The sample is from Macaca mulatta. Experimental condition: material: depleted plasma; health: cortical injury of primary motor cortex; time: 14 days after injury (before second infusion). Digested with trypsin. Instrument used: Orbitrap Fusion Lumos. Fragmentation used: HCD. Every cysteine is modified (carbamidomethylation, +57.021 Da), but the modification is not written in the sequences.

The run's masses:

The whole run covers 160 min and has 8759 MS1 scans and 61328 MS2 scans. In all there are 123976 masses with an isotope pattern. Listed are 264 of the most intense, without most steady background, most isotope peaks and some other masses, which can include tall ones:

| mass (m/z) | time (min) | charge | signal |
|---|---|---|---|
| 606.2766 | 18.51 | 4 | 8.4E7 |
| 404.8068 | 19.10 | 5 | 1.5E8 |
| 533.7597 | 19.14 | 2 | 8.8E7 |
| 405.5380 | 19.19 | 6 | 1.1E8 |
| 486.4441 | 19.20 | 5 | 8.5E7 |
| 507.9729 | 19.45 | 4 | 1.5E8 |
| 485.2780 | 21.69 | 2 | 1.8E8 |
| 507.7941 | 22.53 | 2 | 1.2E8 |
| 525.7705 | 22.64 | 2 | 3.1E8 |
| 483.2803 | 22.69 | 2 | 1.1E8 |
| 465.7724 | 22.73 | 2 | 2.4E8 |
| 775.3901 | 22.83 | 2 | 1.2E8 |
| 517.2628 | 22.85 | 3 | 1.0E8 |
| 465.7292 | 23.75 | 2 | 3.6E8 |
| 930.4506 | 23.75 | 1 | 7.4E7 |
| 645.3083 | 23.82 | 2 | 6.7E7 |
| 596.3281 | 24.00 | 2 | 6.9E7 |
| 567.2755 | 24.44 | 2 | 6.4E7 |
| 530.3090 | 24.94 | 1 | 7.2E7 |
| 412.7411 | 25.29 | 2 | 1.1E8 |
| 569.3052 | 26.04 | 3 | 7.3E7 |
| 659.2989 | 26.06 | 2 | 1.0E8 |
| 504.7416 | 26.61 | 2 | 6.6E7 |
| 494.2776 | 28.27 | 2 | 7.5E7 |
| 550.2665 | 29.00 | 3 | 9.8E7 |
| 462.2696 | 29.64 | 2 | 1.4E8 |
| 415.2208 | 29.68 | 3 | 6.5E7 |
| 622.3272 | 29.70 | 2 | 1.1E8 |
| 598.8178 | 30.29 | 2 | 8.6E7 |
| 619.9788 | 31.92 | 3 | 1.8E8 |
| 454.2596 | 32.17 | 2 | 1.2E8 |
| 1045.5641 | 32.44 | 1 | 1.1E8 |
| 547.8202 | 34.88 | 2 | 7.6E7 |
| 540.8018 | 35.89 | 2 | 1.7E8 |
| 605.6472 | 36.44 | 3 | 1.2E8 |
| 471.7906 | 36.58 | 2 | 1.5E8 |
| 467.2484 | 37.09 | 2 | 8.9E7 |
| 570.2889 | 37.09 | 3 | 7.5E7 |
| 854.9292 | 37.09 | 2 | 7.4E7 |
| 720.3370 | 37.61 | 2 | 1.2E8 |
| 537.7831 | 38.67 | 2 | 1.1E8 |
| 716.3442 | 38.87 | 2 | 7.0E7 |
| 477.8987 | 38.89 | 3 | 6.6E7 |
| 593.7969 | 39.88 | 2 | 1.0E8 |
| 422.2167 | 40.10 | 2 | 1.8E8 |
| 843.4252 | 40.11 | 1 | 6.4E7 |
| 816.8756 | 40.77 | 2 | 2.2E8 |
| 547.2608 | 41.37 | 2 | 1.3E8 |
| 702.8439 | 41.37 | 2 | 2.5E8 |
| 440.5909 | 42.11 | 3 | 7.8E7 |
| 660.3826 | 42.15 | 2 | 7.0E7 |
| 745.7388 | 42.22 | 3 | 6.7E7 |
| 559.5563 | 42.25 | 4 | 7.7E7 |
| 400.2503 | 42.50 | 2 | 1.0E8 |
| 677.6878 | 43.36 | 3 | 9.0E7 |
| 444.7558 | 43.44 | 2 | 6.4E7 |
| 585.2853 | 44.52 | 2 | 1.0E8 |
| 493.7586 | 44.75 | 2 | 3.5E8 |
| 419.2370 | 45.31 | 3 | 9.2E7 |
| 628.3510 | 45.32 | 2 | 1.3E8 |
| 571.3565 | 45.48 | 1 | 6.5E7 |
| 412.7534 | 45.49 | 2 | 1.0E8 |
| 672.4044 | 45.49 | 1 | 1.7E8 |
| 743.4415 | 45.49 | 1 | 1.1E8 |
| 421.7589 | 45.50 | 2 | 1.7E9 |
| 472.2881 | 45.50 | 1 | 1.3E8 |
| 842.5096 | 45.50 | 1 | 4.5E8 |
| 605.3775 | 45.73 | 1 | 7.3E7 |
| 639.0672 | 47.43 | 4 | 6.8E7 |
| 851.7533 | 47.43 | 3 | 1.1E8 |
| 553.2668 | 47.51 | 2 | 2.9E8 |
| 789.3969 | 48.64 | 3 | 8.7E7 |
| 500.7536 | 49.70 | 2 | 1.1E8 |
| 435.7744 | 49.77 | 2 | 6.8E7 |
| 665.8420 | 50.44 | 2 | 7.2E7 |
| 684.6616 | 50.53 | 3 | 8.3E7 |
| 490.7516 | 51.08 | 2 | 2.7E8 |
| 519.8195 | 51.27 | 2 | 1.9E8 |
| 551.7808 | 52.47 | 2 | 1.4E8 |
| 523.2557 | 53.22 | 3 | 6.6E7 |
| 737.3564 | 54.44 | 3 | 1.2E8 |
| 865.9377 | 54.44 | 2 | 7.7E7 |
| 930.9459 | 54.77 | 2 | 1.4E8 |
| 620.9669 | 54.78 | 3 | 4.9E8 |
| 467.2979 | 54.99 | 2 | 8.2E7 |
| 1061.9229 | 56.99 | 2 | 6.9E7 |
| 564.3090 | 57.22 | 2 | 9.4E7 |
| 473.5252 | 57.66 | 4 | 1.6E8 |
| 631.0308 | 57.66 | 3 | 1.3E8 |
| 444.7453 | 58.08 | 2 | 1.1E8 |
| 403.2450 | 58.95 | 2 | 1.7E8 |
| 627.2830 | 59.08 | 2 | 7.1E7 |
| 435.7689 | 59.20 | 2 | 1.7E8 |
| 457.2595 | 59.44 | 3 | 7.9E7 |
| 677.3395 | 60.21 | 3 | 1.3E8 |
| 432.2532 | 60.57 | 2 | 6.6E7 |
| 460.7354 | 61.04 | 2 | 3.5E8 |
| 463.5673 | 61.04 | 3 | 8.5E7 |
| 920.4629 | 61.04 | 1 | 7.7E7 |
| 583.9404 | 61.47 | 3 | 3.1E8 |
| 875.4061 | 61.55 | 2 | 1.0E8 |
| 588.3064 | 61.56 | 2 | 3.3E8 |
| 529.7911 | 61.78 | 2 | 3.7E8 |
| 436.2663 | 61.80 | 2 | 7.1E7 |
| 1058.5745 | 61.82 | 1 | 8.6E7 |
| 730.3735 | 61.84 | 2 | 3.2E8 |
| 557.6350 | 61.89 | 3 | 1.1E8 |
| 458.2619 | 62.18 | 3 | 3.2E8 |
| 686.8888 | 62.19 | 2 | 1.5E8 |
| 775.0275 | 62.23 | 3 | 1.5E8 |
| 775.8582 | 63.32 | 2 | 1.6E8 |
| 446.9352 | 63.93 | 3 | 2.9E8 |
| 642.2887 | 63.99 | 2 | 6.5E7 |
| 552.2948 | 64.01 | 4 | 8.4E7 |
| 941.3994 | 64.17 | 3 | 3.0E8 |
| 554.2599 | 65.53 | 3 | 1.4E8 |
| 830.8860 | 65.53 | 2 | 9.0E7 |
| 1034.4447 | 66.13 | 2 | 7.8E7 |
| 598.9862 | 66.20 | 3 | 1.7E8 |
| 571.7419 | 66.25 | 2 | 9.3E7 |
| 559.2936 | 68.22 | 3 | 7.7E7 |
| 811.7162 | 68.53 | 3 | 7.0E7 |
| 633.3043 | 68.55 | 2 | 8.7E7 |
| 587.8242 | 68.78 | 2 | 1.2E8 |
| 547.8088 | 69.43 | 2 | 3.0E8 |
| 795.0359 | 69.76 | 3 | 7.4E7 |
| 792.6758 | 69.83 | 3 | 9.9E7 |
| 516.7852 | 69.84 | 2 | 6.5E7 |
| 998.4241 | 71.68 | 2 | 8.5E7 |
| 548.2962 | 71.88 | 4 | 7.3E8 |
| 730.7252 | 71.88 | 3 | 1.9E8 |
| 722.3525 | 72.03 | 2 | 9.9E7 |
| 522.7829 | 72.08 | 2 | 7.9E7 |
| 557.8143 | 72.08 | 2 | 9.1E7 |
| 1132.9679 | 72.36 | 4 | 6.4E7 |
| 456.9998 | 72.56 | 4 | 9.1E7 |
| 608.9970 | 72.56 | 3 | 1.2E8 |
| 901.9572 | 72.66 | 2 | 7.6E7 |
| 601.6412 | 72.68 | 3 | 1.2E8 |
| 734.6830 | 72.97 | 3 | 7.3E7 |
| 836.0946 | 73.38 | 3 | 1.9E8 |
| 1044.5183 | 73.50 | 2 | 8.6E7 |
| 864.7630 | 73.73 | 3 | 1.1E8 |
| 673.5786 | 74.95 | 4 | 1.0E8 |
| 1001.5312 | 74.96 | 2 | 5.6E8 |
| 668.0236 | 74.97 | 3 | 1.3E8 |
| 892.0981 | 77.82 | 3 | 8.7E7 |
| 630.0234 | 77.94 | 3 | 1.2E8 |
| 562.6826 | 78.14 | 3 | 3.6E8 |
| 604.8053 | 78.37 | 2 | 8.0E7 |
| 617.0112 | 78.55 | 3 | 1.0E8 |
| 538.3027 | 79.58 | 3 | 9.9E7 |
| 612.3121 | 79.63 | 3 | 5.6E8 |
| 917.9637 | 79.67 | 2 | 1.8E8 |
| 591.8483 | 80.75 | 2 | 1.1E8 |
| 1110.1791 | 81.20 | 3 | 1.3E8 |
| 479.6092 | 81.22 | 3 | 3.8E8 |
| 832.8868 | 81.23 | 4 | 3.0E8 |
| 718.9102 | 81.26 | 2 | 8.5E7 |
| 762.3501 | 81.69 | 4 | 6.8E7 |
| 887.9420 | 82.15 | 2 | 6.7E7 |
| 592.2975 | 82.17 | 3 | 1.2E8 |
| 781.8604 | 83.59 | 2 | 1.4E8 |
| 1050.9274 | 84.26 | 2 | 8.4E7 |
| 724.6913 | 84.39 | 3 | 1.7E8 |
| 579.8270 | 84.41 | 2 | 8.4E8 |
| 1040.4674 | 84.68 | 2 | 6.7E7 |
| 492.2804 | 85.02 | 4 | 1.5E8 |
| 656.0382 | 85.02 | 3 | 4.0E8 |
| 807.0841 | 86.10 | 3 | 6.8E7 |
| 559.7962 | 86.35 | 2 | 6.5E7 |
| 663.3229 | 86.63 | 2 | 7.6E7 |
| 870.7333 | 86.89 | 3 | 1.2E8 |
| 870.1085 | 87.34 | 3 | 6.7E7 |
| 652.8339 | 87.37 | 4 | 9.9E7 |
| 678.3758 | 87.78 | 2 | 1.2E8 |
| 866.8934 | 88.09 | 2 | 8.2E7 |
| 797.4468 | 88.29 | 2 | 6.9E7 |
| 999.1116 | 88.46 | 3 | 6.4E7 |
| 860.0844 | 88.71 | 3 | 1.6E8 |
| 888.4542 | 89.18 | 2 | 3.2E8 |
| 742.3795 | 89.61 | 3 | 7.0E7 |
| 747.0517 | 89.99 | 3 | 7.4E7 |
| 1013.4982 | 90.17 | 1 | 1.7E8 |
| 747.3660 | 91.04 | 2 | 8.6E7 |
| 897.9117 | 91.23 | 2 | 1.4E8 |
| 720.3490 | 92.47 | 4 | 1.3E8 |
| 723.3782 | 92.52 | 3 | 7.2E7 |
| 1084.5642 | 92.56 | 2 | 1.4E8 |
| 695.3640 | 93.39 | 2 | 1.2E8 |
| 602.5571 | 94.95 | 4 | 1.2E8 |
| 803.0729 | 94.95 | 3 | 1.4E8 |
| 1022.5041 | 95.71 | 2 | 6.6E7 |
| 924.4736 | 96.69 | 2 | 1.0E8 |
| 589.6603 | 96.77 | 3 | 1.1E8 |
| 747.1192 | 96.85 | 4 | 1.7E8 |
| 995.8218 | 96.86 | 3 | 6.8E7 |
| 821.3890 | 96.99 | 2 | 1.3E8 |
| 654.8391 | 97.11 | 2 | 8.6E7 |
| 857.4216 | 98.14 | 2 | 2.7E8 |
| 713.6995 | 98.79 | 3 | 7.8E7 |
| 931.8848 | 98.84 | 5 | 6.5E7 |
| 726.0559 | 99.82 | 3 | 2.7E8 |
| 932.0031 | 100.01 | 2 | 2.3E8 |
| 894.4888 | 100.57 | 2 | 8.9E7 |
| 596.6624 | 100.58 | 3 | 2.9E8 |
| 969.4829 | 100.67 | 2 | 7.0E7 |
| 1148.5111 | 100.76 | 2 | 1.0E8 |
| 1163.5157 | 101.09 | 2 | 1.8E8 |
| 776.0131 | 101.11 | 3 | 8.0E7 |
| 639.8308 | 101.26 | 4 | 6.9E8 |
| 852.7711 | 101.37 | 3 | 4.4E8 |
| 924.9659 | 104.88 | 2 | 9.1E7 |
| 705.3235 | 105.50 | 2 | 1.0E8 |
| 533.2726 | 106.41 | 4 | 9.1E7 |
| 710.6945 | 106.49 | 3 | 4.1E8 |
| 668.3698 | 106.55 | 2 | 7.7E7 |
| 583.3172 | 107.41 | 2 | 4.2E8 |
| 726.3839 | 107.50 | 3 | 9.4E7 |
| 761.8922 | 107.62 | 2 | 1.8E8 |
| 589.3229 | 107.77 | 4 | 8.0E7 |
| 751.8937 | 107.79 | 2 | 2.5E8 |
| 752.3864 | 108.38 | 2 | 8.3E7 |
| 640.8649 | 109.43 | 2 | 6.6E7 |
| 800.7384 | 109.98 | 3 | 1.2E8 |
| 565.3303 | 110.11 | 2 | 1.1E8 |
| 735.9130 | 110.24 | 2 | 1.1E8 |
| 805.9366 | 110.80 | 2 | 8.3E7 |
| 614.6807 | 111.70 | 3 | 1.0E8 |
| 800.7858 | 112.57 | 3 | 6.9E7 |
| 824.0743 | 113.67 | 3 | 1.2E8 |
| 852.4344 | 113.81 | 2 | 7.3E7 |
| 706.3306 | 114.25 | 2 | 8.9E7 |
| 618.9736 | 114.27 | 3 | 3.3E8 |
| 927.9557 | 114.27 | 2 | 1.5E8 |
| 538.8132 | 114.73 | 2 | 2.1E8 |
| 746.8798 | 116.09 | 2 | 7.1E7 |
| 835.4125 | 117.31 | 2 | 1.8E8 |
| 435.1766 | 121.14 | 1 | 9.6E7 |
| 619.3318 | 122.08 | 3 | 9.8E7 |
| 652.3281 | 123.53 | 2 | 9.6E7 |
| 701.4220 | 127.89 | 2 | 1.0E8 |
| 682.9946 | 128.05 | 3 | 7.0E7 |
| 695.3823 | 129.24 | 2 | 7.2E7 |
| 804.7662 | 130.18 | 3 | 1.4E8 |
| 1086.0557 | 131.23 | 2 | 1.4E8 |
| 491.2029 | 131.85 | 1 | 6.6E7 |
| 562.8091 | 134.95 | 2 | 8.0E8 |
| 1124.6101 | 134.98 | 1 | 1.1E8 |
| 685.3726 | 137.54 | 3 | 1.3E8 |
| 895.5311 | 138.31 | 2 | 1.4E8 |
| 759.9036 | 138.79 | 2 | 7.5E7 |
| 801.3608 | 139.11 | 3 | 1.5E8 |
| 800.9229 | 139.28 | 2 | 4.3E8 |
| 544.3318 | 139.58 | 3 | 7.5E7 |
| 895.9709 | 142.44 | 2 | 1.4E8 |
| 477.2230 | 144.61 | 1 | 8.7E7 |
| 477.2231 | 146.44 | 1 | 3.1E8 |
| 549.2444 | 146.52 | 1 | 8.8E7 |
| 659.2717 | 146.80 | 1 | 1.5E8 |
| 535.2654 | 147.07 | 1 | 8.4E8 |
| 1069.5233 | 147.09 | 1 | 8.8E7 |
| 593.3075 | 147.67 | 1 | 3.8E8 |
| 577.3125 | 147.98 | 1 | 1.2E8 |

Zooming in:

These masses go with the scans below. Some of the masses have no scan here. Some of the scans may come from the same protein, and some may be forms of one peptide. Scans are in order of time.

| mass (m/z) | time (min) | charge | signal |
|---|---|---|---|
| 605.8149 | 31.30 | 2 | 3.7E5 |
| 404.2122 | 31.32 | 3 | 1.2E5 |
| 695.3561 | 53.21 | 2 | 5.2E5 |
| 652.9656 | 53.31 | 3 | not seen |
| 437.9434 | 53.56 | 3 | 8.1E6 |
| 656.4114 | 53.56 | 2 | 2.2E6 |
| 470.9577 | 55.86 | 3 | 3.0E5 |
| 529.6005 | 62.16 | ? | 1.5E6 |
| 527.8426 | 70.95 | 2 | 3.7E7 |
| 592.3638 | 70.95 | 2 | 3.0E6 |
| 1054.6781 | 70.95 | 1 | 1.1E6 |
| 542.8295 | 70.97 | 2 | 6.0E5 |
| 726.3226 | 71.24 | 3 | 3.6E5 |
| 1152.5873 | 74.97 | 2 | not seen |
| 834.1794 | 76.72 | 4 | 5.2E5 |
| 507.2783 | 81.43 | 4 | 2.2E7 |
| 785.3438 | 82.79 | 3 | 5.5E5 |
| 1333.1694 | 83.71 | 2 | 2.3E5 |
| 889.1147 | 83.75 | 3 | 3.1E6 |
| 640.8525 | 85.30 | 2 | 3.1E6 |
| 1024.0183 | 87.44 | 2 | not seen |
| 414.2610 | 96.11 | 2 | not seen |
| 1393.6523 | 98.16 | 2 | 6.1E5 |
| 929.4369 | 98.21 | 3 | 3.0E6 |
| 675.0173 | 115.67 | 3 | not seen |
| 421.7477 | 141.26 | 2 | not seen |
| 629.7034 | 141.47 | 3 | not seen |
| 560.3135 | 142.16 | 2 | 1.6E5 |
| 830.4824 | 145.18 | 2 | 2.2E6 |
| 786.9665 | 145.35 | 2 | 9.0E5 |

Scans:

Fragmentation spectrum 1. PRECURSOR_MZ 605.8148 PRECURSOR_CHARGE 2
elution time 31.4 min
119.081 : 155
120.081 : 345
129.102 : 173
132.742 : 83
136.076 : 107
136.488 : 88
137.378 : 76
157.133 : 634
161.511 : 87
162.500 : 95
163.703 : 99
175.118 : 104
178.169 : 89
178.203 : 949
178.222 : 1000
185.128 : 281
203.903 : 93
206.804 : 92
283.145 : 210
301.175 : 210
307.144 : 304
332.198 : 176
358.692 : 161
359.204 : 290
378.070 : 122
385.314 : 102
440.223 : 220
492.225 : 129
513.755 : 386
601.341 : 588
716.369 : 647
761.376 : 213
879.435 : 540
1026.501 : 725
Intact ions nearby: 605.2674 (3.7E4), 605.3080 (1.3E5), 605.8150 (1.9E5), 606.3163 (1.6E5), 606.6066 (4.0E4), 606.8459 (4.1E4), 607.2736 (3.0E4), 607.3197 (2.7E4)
Assignment: AIFYN(deam)NKPSR (confident, 98%)
From: Cystatin fetuin-B-type domain-containing protein (EGK_11810, G7MJ29)
Peak annotations: 120.081 Imm-F; 136.076 Imm-Y; 157.133 a2; 175.118 y1; 185.128 b2; 301.175 y5²⁺; 332.198 b3; 358.692 y6²⁺; 359.204 y3; 440.223 y7²⁺; 513.755 y8²⁺; 601.341 y5; 716.369 y6; 879.435 y7; 1026.501 y8

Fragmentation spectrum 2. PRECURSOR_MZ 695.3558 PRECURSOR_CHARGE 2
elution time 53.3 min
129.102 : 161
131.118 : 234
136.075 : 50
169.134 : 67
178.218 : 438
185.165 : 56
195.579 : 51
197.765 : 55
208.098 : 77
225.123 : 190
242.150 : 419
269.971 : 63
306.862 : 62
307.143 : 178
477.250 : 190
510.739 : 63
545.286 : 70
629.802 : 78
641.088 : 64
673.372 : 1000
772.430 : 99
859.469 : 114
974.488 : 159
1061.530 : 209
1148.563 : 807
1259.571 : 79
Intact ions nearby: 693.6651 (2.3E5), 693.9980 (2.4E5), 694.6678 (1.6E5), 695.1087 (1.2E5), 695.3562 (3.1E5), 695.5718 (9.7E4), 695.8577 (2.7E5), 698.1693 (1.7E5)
Assignment: LQSSDSVPVGLCK (confident, 99%)
From: Cystatin fetuin-B-type domain-containing protein (EGK_11810, G7MJ29)
Peak annotations: 129.102 y1-H2O; 225.123 b2-NH3; 242.150 b2; 307.143 y2; 477.250 y4; 629.802 y12-H2O²⁺; 673.372 y6; 772.430 y7; 859.469 y8; 974.488 y9; 1061.530 y10; 1148.563 y11

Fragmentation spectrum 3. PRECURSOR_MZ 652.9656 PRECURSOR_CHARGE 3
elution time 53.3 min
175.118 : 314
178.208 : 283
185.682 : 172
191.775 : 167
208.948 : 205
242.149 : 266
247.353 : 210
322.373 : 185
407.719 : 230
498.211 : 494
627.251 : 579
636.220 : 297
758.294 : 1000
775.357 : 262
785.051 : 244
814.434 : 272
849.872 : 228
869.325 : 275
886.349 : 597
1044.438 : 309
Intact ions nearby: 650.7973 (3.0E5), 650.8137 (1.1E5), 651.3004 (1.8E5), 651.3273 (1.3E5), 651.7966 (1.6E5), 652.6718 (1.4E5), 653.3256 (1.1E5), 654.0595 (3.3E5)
Assignment: no peptide assigned

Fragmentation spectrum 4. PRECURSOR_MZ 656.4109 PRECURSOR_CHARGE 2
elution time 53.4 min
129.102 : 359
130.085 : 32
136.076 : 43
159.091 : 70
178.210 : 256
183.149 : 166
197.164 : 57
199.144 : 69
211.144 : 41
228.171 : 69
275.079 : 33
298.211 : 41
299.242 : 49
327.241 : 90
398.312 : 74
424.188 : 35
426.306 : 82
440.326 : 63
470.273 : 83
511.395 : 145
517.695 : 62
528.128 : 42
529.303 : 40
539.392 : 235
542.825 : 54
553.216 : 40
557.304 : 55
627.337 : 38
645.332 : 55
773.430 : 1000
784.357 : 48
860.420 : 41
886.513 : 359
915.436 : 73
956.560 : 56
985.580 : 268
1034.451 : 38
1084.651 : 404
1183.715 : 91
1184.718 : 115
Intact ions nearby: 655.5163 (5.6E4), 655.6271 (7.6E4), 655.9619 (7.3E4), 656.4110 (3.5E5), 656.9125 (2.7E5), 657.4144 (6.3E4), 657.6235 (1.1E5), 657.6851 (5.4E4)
Assignment: KVVVLPFPREK (confident, 99%)
From: Cystatin fetuin-B-type domain-containing protein (EGK_11810, G7MJ29)
Peak annotations: 129.102 y1-H2O; 130.085 y1-NH3; 199.144 int VV; 211.144 b2-NH3; 228.171 b2; 298.211 int VVV; 299.242 a3; 327.241 b3; 398.312 a4; 426.306 b4; 511.395 a5; 529.303 y4; 539.392 b5; 542.825 y9²⁺; 773.430 y6; 886.513 y7; 985.580 y8; 1084.651 y9; 1183.715 y10; 1184.718 y10 13C

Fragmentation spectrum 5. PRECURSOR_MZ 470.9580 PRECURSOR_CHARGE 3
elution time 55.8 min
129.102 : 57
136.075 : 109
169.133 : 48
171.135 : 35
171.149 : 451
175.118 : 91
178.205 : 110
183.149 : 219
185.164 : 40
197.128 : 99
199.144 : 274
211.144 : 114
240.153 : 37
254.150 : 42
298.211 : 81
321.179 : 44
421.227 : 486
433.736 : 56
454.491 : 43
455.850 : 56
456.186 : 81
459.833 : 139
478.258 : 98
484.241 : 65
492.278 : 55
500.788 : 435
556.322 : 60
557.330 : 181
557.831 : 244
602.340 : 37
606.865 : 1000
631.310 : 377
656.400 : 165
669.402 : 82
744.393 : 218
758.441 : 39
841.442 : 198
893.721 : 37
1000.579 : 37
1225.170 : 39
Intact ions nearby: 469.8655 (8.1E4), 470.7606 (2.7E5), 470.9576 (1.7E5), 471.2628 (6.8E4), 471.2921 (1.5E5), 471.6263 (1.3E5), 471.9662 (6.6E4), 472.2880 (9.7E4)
Assignment: VVVLPFPREKAR (probable, 90%)
From: Cystatin fetuin-B-type domain-containing protein (EGK_11810, G7MJ29)
Peak annotations: 171.149 a2; 175.118 y1; 183.149 int LP-CO; 199.144 b2; 211.144 int LP; 298.211 b3; 492.278 y8-NH3²⁺; 500.788 y8²⁺; 557.330 y9²⁺; 557.831 y9²⁺ 13C; 606.865 y10²⁺; 656.400 y11²⁺; 1000.579 y8
Likely interfering peptide: VPIFYSSK, 2+, precursor 470.76. Ions: 197.128 b2; 321.179 y3; 484.241 y4; 631.310 y5; 744.393 y6; 841.442 y7

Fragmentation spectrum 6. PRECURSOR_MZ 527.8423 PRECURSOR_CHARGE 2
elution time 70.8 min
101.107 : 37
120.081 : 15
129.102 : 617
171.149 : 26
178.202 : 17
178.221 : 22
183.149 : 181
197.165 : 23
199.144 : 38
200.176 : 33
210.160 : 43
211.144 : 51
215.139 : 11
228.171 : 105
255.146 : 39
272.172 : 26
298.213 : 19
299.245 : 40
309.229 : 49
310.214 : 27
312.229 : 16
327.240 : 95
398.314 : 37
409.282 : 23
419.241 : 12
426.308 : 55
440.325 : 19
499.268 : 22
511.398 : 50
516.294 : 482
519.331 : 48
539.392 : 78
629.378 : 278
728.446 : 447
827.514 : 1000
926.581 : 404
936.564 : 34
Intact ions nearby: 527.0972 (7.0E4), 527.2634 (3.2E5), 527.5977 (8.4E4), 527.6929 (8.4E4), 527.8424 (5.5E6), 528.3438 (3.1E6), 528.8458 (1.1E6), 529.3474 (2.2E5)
Against scan 4, the neutral mass is about 257.14 Da lighter. Shared peaks include scan 4's b2, b3, b4 and b5. Shifted by that mass: that scan's y4 to 272.172 (y2 here), y6 to 516.294 (y4 here), y7 to 629.378 (y5 here), y8 to 728.446 (y6 here), y9 to 827.514 (y7 here).
Assignment: KVVVLPFPR (confident, 99%)
From: Cystatin fetuin-B-type domain-containing protein (EGK_11810, G7MJ29)
Peak annotations: 101.107 a1; 120.081 Imm-F; 171.149 int VV-CO; 199.144 int VV; 200.176 a2; 210.160 b2-H2O; 211.144 b2-NH3; 228.171 b2; 255.146 y2-NH3; 272.172 y2; 298.213 int VVV; 299.245 a3; 309.229 b3-H2O; 310.214 b3-NH3; 312.229 int VVL; 327.240 b3; 398.314 a4; 409.282 b4-NH3; 419.241 y3; 426.308 b4; 499.268 y4-NH3; 511.398 a5; 516.294 y4; 519.331 parent-NH3²⁺; 539.392 b5; 629.378 y5; 728.446 y6; 827.514 y7; 926.581 y8

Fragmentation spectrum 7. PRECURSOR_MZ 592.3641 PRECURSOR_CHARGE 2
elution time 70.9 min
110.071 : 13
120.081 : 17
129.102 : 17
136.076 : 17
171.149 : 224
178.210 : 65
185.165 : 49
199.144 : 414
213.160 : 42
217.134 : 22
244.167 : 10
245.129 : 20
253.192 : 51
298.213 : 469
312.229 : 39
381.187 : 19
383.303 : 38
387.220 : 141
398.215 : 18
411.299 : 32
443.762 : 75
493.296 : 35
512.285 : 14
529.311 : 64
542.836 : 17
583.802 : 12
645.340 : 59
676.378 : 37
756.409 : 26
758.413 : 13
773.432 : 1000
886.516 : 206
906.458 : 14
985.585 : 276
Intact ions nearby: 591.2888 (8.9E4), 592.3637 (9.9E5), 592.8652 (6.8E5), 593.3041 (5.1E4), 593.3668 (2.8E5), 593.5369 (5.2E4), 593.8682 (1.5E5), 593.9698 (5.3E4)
Relative to scan 4, this peptide measures about 128.09 Da lighter. Shared peaks include that scan's y4, y6, y7, y8 and y9²⁺. Shifted by that mass: scan 4's b3 to 199.144 (b2 here), b4 to 298.213 (b3 here), b5 to 411.299 (b4 here).
Assignment: VVVLPFPREK (confident, 99%)
From: Cystatin fetuin-B-type domain-containing protein (EGK_11810, G7MJ29)
Peak annotations: 120.081 Imm-F; 129.102 y1-H2O; 171.149 a2; 185.165 int VL-CO; 199.144 b2; 213.160 int VL; 217.134 int PF-CO; 245.129 int PF; 298.213 b3; 312.229 int VVL; 383.303 a4; 387.220 y6²⁺; 411.299 b4; 443.762 y7²⁺; 493.296 y8²⁺; 512.285 y4-NH3; 529.311 y4; 542.836 y9²⁺; 676.378 y5; 756.409 y6-NH3; 773.432 y6; 886.516 y7; 985.585 y8

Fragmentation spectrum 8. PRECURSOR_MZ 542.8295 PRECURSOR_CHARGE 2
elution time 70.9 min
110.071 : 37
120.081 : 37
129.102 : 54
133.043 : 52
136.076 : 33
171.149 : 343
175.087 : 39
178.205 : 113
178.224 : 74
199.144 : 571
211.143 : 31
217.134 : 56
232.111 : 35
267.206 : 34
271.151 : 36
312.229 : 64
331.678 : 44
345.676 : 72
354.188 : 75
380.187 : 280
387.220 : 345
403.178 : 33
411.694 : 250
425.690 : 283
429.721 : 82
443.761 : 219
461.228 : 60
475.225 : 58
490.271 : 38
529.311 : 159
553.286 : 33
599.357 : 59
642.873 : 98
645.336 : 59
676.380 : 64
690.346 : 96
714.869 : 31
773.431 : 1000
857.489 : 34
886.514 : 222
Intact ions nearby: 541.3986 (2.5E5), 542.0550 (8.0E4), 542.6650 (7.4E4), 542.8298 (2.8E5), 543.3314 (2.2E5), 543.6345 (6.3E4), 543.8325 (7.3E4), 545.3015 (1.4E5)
Compared with scan 7, this peptide measures about 99.07 Da lighter. The two peak together, so the shorter may have broken off the longer in the ion source. The peaks in common include that scan's b2, y4, y5, y6, y6²⁺, y7 and y7²⁺. Shifted by that mass: scan 7's b4 to 312.229 (b3 here).
Assignment: VVLPFPREK (confident, 98%)
From: Cystatin fetuin-B-type domain-containing protein (EGK_11810, G7MJ29)
Peak annotations: 120.081 Imm-F; 129.102 y1-H2O; 171.149 a2; 199.144 b2; 211.143 int LP; 312.229 b3; 387.220 y6²⁺; 443.761 y7²⁺; 529.311 y4; 676.380 y5; 773.431 y6; 886.514 y7

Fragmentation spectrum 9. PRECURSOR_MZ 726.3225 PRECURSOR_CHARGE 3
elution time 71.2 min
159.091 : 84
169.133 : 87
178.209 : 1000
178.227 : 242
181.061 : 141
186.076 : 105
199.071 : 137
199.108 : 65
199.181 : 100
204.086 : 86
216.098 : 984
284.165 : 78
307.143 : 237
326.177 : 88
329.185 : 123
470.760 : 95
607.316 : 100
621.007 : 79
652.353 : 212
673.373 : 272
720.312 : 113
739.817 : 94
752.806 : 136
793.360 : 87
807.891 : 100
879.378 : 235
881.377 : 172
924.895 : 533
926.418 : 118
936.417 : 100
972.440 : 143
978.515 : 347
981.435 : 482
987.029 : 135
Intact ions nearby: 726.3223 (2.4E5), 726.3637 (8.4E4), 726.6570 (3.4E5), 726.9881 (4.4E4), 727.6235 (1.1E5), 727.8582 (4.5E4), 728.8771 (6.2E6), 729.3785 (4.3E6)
Assignment: SQISSCSLQSSDSVPVGLCK, carrying a calcium ion in place of two protons (+37.947 Da) at an undetermined site (possible, 40%)
From: Cystatin fetuin-B-type domain-containing protein (EGK_11810, G7MJ29), if the peptide is right
Peak annotations: 199.071 b2-NH3; 216.098 b2; 307.143 y2; 329.185 b3; 673.373 y6; 720.312 parent-H2O³⁺; 881.377 y16²⁺; 924.895 y17²⁺; 972.440 y18-H2O²⁺; 981.435 y18²⁺

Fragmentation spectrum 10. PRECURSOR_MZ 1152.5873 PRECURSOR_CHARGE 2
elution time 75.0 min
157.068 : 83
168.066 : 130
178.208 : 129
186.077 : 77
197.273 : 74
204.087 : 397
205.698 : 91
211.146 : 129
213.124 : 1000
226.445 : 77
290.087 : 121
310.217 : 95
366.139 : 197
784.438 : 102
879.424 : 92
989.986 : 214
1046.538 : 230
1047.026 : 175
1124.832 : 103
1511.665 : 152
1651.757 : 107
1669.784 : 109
Assignment: EKARTAECPGPAQDASPLVLPP (possible, 60%)
From: Cystatin fetuin-B-type domain-containing protein (EGK_11810, G7MJ29), if the peptide is right
Peak annotations: 211.146 int PL; 213.124 y2; 989.986 b19²⁺; 1046.538 b20²⁺; 1511.665 b14; 1651.757 b16-H2O; 1669.784 b16

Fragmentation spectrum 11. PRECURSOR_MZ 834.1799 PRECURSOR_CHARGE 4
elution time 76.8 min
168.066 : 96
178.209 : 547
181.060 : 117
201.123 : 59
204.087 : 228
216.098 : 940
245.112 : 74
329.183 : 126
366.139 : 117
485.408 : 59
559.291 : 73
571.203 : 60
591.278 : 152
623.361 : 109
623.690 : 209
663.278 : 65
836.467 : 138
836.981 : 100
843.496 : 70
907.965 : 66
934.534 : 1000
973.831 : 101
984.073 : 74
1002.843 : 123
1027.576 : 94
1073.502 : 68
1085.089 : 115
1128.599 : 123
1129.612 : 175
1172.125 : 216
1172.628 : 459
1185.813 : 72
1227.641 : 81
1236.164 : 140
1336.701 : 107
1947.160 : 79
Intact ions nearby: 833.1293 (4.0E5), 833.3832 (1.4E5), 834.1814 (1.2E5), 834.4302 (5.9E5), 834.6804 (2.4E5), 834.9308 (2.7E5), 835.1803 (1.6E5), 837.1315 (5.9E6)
Assignment: SQISSCSLQSSDSVPVGLCKGSLIRKPWEK (probable, 90%)
From: Cystatin fetuin-B-type domain-containing protein (EGK_11810, G7MJ29)
Peak annotations: 201.123 int IS; 216.098 b2; 329.183 b3; 559.291 y4; 623.361 y16³⁺; 663.278 b6; 836.467 y14²⁺; 843.496 y6; 934.534 y16²⁺; 984.073 y17²⁺; 1027.576 y18²⁺; 1085.089 y19²⁺; 1128.599 y20²⁺; 1172.125 y21²⁺; 1172.628 y21²⁺ 13C; 1227.641 y22-NH3²⁺; 1236.164 y22²⁺

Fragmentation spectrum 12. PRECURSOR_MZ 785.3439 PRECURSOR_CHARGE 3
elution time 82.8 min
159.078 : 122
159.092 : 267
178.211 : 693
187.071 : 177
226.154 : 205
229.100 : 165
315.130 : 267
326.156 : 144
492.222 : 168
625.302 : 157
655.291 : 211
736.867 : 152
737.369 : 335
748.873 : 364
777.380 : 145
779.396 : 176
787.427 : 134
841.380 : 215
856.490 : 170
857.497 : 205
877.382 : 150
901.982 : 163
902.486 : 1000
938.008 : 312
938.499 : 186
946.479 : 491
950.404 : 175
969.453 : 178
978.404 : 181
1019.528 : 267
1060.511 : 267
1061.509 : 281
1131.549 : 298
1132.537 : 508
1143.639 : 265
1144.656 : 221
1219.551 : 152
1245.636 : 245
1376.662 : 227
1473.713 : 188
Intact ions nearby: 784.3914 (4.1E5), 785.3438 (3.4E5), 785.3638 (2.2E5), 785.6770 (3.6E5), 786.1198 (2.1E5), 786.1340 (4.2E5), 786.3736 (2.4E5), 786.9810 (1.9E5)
Assignment: AWRDCGMTPFYQSVYGQCK (probable, 90%)
From: Cystatin fetuin-B-type domain-containing protein (EGK_11810, G7MJ29)
Peak annotations: 159.092 Imm-W; 492.222 y4; 655.291 y5; 841.380 y7; 950.404 a8; 969.453 y8; 978.404 b8; 1132.537 y9; 1376.662 y11

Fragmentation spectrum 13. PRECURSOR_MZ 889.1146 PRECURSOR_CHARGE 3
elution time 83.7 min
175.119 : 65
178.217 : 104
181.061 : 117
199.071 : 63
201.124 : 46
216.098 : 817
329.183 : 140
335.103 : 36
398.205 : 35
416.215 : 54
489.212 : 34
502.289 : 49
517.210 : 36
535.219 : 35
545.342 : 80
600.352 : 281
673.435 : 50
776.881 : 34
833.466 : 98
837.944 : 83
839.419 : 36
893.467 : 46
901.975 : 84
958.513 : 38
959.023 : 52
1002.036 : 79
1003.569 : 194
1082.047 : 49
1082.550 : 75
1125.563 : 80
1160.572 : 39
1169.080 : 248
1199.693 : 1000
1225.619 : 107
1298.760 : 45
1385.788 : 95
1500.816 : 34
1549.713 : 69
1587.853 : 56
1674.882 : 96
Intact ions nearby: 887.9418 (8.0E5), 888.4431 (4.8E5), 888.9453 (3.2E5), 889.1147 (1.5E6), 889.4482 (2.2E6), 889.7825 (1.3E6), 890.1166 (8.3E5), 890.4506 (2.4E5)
Compared with scan 11, this peptide measures about 668.37 Da lighter. Recurring here: that scan's b2 and b3. Moved by the same mass, divided by the ion's charge: that scan's y14²⁺ to 502.289 (y9²⁺ here), y16²⁺ to 600.352 (y11²⁺ here), y21²⁺ to 837.944 (y16²⁺ here), y22²⁺ to 901.975 (y17²⁺ here).
Assignment: SQISSCSLQSSDSVPVGLCKGSLIR (confident, 99%)
From: Cystatin fetuin-B-type domain-containing protein (EGK_11810, G7MJ29)
Peak annotations: 175.119 y1; 199.071 b2-NH3; 201.124 int IS; 216.098 b2; 329.183 b3; 335.103 int SSC; 398.205 b4-H2O; 416.215 b4; 489.212 int CSLQ; 502.289 y9²⁺; 545.342 y5; 600.352 y11²⁺; 673.435 y6; 833.466 y7; 837.944 y16²⁺; 893.467 y17-NH3²⁺; 901.975 y17²⁺; 958.513 y18²⁺; 959.023 y18²⁺ 13C; 1002.036 y19²⁺; 1003.569 y9; 1082.047 y20²⁺; 1082.550 y20²⁺ 13C; 1125.563 y21²⁺; 1160.572 y22-NH3²⁺; 1169.080 y22²⁺; 1199.693 y11; 1225.619 y23²⁺; 1298.760 y12; 1385.788 y13; 1500.816 y14; 1587.853 y15; 1674.882 y16

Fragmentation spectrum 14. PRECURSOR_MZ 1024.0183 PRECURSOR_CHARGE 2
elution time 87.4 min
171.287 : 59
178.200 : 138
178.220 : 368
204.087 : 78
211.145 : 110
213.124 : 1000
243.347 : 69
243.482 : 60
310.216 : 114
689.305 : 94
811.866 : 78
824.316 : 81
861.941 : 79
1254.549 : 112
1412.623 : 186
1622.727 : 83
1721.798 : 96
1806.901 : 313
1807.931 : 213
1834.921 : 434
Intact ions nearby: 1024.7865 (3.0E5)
Assignment: ARTAECPGPAQDASPLVLPP (probable, 90%)
From: Cystatin fetuin-B-type domain-containing protein (EGK_11810, G7MJ29)
Peak annotations: 211.145 int PL; 213.124 y2; 689.305 b6; 1254.549 b12; 1412.623 b14; 1622.727 b16; 1721.798 b17; 1834.921 b18

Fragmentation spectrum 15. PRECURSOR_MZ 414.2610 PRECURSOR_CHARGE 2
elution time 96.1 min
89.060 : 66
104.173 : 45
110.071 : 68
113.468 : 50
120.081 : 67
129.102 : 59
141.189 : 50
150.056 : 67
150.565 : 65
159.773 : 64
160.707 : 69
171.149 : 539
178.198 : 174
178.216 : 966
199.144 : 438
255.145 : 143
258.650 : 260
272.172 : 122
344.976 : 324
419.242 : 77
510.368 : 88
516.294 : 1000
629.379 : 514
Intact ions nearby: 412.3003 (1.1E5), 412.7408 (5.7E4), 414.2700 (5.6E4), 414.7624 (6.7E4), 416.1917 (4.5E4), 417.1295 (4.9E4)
Against scan 6, the neutral mass is about 227.16 Da lighter. Shared peaks include that scan's y2, y3, y4 and y5. Moved by the same mass: that scan's b4 to 199.144 (b2 here).
Assignment: VVLPFPR (confident, 98%)
From: Cystatin fetuin-B-type domain-containing protein (EGK_11810, G7MJ29)
Peak annotations: 120.081 Imm-F; 171.149 a2; 199.144 b2; 255.145 y2-NH3; 258.650 y4²⁺; 272.172 y2; 419.242 y3; 516.294 y4; 629.379 y5

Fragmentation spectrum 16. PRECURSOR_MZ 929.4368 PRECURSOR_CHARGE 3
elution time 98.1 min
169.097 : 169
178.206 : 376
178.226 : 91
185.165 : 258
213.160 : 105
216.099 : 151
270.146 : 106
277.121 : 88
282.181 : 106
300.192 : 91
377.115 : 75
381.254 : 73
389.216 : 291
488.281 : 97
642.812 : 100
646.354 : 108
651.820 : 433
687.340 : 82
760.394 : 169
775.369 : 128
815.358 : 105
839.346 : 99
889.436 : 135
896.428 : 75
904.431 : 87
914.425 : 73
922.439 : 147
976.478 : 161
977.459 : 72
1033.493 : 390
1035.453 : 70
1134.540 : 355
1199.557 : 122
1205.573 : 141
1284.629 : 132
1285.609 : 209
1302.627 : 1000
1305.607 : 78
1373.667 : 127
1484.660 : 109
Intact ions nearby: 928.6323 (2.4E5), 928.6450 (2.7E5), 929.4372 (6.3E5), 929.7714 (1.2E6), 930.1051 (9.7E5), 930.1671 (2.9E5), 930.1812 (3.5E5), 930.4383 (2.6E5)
Assignment: LVSVTCDFFESQAPATGSENSAVNQK (confident, 99%)
From: Cystatin fetuin-B-type domain-containing protein (EGK_11810, G7MJ29)
Peak annotations: 169.097 int AP; 185.165 a2; 213.160 b2; 216.099 int SQ; 270.146 int PAT; 277.121 int FE; 282.181 b3-H2O; 300.192 b3; 377.115 int TCD; 381.254 b4-H2O; 389.216 y3; 488.281 y4; 642.812 y13-H2O²⁺; 646.354 y6; 651.820 y13²⁺; 687.340 y14²⁺; 760.394 y7; 775.369 b7; 889.436 y8; 904.431 b8-H2O; 922.439 b8; 976.478 y9; 1033.493 y10; 1134.540 y11; 1205.573 y12; 1284.629 y13-H2O; 1285.609 y13-NH3; 1302.627 y13; 1373.667 y14; 1484.660 b13

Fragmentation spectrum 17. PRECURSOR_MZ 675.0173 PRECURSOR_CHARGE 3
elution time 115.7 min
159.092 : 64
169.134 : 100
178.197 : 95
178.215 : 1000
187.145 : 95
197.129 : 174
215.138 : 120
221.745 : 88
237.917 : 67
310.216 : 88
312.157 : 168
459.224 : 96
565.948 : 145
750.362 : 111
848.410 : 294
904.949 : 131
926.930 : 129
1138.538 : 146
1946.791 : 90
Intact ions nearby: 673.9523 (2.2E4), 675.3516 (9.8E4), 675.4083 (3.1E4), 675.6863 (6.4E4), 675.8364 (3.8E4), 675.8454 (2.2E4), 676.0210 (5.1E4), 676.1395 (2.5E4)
Assignment: ITLPVDFVTADKFDENAK (possible, 60%)
From: Phosphoglycerate kinase (PGK1, I0FSL5), if the peptide is right
Peak annotations: 187.145 a2; 197.129 b2-H2O; 215.138 b2; 310.216 b3-H2O; 312.157 int PVD; 459.224 int PVDF; 750.362 y13²⁺; 848.410 y15²⁺; 904.949 y16²⁺; 1138.538 y10

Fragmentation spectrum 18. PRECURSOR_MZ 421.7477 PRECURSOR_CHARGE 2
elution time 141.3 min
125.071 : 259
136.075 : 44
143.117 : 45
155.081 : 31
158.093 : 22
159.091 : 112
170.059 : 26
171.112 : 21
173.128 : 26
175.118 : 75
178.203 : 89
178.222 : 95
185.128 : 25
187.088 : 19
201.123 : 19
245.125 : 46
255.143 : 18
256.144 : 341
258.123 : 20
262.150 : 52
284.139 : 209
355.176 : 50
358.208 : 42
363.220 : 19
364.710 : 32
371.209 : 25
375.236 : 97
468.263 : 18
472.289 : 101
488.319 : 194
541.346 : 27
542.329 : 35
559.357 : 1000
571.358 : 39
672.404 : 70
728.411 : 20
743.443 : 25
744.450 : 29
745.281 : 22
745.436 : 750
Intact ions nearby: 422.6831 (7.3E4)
Assignment: PWALLSR (confident, 99%)
From: Cystatin fetuin-B-type domain-containing protein (EGK_11810, G7MJ29)
Peak annotations: 158.093 y1-NH3; 159.091 Imm-W; 173.128 int LS-CO; 175.118 y1; 185.128 int AL; 201.123 int LS; 245.125 y2-NH3; 256.144 a2; 258.123 int WA; 262.150 y2; 284.139 b2; 355.176 b3; 358.208 y3-NH3; 364.710 y6-NH3²⁺; 371.209 int WAL; 375.236 y3; 468.263 b4; 488.319 y4; 541.346 y5-H2O; 542.329 y5-NH3; 559.357 y5; 728.411 y6-NH3; 745.436 y6

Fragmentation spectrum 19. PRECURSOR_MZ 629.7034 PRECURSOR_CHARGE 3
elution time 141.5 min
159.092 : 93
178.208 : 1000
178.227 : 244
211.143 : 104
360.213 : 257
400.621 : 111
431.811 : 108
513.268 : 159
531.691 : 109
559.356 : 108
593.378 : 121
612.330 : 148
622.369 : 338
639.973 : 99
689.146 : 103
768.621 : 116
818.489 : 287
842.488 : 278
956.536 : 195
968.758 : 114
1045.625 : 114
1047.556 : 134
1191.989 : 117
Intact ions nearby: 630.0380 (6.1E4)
Assignment: ARSPPLPVLNPWALLSR (probable, 90%)
From: Cystatin fetuin-B-type domain-containing protein (EGK_11810, G7MJ29)
Peak annotations: 159.092 Imm-W; 360.213 b7²⁺; 559.356 y5; 622.369 b6; 818.489 b8; 842.488 y7; 956.536 y8; 1045.625 b10

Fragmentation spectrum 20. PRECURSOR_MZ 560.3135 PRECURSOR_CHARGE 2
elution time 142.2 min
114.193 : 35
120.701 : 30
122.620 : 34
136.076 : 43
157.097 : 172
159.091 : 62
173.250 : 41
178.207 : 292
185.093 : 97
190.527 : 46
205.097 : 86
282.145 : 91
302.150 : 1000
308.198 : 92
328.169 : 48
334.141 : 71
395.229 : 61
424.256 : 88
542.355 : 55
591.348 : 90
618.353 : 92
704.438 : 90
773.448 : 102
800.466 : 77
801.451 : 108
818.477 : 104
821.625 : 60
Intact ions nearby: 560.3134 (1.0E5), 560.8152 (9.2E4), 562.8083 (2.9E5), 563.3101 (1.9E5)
Assignment: SPPLPVLNPW (confident, 99%)
From: Cystatin fetuin-B-type domain-containing protein (EGK_11810, G7MJ29)
Peak annotations: 157.097 a2; 159.091 Imm-W; 185.093 b2; 205.097 y1; 282.145 b3; 302.150 y2; 308.198 int PPL; 395.229 b4; 424.256 int PVLN; 591.348 b6; 704.438 b7; 800.466 b8-H2O; 801.451 b8-NH3; 818.477 b8

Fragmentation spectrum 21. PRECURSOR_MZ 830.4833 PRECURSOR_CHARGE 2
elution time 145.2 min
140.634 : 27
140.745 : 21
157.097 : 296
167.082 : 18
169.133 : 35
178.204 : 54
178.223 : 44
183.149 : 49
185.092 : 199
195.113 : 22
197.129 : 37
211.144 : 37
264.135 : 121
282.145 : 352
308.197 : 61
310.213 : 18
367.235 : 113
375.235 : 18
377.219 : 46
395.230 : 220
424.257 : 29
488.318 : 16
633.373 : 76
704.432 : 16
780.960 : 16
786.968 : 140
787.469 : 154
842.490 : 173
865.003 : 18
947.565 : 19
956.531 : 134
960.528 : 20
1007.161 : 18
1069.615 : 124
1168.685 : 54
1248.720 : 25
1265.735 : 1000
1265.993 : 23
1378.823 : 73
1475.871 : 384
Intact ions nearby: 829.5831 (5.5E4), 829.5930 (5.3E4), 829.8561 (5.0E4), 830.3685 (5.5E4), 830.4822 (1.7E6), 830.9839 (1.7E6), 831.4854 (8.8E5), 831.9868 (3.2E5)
Compared with scan 19, the neutral mass is about 227.14 Da lighter. The peaks in common include that scan's y7 and y8. Shifted by that mass: that scan's b6 to 395.230 (b4 here).
Assignment: SPPLPVLNPWALLSR (confident, 99%)
From: Cystatin fetuin-B-type domain-containing protein (EGK_11810, G7MJ29)
Peak annotations: 157.097 a2; 167.082 b2-H2O; 169.133 int PV-CO; 183.149 int PL-CO; 185.092 b2; 195.113 int PP; 197.129 int PV; 211.144 int PL; 264.135 b3-H2O; 282.145 b3; 308.197 int PPL; 310.213 int LPV; 367.235 a4; 375.235 y3; 377.219 b4-H2O; 395.230 b4; 424.257 int PVLN; 488.318 y4; 633.373 y11²⁺; 704.432 b7; 786.968 y14²⁺; 787.469 y14²⁺ 13C; 842.490 y7; 956.531 y8; 1069.615 y9; 1168.685 y10; 1248.720 y11-NH3; 1265.735 y11; 1378.823 y12; 1475.871 y13

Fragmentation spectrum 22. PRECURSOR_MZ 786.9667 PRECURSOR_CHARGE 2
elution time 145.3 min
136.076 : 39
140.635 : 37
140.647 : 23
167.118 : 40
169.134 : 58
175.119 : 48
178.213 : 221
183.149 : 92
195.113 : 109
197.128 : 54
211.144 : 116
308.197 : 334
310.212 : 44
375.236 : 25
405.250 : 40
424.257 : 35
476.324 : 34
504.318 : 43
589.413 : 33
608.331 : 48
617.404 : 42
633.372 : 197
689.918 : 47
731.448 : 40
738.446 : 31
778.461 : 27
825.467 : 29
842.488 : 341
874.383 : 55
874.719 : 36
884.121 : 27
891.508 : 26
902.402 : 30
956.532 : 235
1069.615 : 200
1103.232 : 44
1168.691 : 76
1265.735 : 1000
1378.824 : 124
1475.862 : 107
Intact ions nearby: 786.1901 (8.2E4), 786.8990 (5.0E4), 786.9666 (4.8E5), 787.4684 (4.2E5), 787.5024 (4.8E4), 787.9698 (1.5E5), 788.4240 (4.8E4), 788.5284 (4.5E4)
Relative to scan 21, the neutral mass is about 87.03 Da lighter. Shared peaks include that scan's y7, y8, y9, y10, y11, y11²⁺, y12 and y13. Moved by the same mass: that scan's b3 to 195.113 (b2 here), b4 to 308.197 (b3 here), b7 to 617.404 (b6 here).
Assignment: PPLPVLNPWALLSR (confident, 99%)
From: Cystatin fetuin-B-type domain-containing protein (EGK_11810, G7MJ29)
Peak annotations: 167.118 a2; 169.134 int PV-CO; 175.119 y1; 183.149 int PL-CO; 195.113 b2; 197.128 int PV; 211.144 int PL; 308.197 b3; 310.212 int LPV; 375.236 y3; 405.250 b4; 424.257 int PVLN; 476.324 a5; 504.318 b5; 617.404 b6; 633.372 y11²⁺; 689.918 y12²⁺; 731.448 b7; 738.446 y13²⁺; 778.461 parent-NH3²⁺; 825.467 y7-NH3; 842.488 y7; 956.532 y8; 1069.615 y9; 1168.691 y10; 1265.735 y11; 1378.824 y12; 1475.862 y13

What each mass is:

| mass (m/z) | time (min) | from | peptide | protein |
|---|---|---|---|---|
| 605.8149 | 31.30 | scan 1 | AIFYN(deam)NKPSR | Cystatin fetuin-B-type domain-containing protein (G7MJ29) |
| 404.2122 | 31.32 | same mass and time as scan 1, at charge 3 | AIFYN(deam)NKPSR | Cystatin fetuin-B-type domain-containing protein (G7MJ29) |
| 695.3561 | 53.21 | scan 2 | LQSSDSVPVGLCK | Cystatin fetuin-B-type domain-containing protein (G7MJ29) |
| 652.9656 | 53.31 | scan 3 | unknown | - |
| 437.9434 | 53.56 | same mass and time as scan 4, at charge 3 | KVVVLPFPREK | Cystatin fetuin-B-type domain-containing protein (G7MJ29) |
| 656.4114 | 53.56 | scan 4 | KVVVLPFPREK | Cystatin fetuin-B-type domain-containing protein (G7MJ29) |
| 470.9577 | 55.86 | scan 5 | VVVLPFPREKAR | Cystatin fetuin-B-type domain-containing protein (G7MJ29) |
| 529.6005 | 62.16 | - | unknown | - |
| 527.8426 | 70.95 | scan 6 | KVVVLPFPR | Cystatin fetuin-B-type domain-containing protein (G7MJ29) |
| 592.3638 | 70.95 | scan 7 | VVVLPFPREK | Cystatin fetuin-B-type domain-containing protein (G7MJ29) |
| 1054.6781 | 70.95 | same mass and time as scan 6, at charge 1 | KVVVLPFPR | Cystatin fetuin-B-type domain-containing protein (G7MJ29) |
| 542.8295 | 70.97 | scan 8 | VVLPFPREK | Cystatin fetuin-B-type domain-containing protein (G7MJ29) |
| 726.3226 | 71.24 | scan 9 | SQISSCSLQSSDSVPVGLCK and a calcium ion in place of two protons (+37.947 Da), position not fixed by the fragments (only a guess) | Cystatin fetuin-B-type domain-containing protein (G7MJ29), if the peptide is right |
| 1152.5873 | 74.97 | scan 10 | EKARTAECPGPAQDASPLVLPP (uncertain) | Cystatin fetuin-B-type domain-containing protein (G7MJ29), if the peptide is right |
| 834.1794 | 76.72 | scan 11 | SQISSCSLQSSDSVPVGLCKGSLIRKPWEK | Cystatin fetuin-B-type domain-containing protein (G7MJ29) |
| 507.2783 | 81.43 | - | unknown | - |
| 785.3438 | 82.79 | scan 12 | AWRDCGMTPFYQSVYGQCK | Cystatin fetuin-B-type domain-containing protein (G7MJ29) |
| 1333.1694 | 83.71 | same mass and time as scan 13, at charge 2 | SQISSCSLQSSDSVPVGLCKGSLIR | Cystatin fetuin-B-type domain-containing protein (G7MJ29) |
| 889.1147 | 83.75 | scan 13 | SQISSCSLQSSDSVPVGLCKGSLIR | Cystatin fetuin-B-type domain-containing protein (G7MJ29) |
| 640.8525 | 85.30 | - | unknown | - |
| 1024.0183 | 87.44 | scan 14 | ARTAECPGPAQDASPLVLPP | Cystatin fetuin-B-type domain-containing protein (G7MJ29) |
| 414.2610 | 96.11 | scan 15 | VVLPFPR | Cystatin fetuin-B-type domain-containing protein (G7MJ29) |
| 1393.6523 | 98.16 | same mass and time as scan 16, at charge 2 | LVSVTCDFFESQAPATGSENSAVNQK | Cystatin fetuin-B-type domain-containing protein (G7MJ29) |
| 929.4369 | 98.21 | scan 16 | LVSVTCDFFESQAPATGSENSAVNQK | Cystatin fetuin-B-type domain-containing protein (G7MJ29) |
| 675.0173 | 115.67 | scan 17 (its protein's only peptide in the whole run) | ITLPVDFVTADKFDENAK (uncertain) | PGK1, if the peptide is right (rests on one peptide) |
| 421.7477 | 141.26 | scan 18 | PWALLSR | Cystatin fetuin-B-type domain-containing protein (G7MJ29) |
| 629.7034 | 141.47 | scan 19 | ARSPPLPVLNPWALLSR | Cystatin fetuin-B-type domain-containing protein (G7MJ29) |
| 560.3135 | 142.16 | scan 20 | SPPLPVLNPW | Cystatin fetuin-B-type domain-containing protein (G7MJ29) |
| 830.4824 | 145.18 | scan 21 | SPPLPVLNPWALLSR | Cystatin fetuin-B-type domain-containing protein (G7MJ29) |
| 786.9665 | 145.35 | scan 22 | PPLPVLNPWALLSR | Cystatin fetuin-B-type domain-containing protein (G7MJ29) |

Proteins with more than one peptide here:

- Scans 1, 2, 4, 5, 6, 7, 8, 11, 12, 13, 14, 15, 16, 18, 19, 20, 21 and 22: 18 peptides of Cystatin fetuin-B-type domain-containing protein (EGK_11810, G7MJ29). These scans cover residues 18-34, 100-128, 219-274 and 352-382 of its 382 residues. Scans 9 and 10 may belong here too.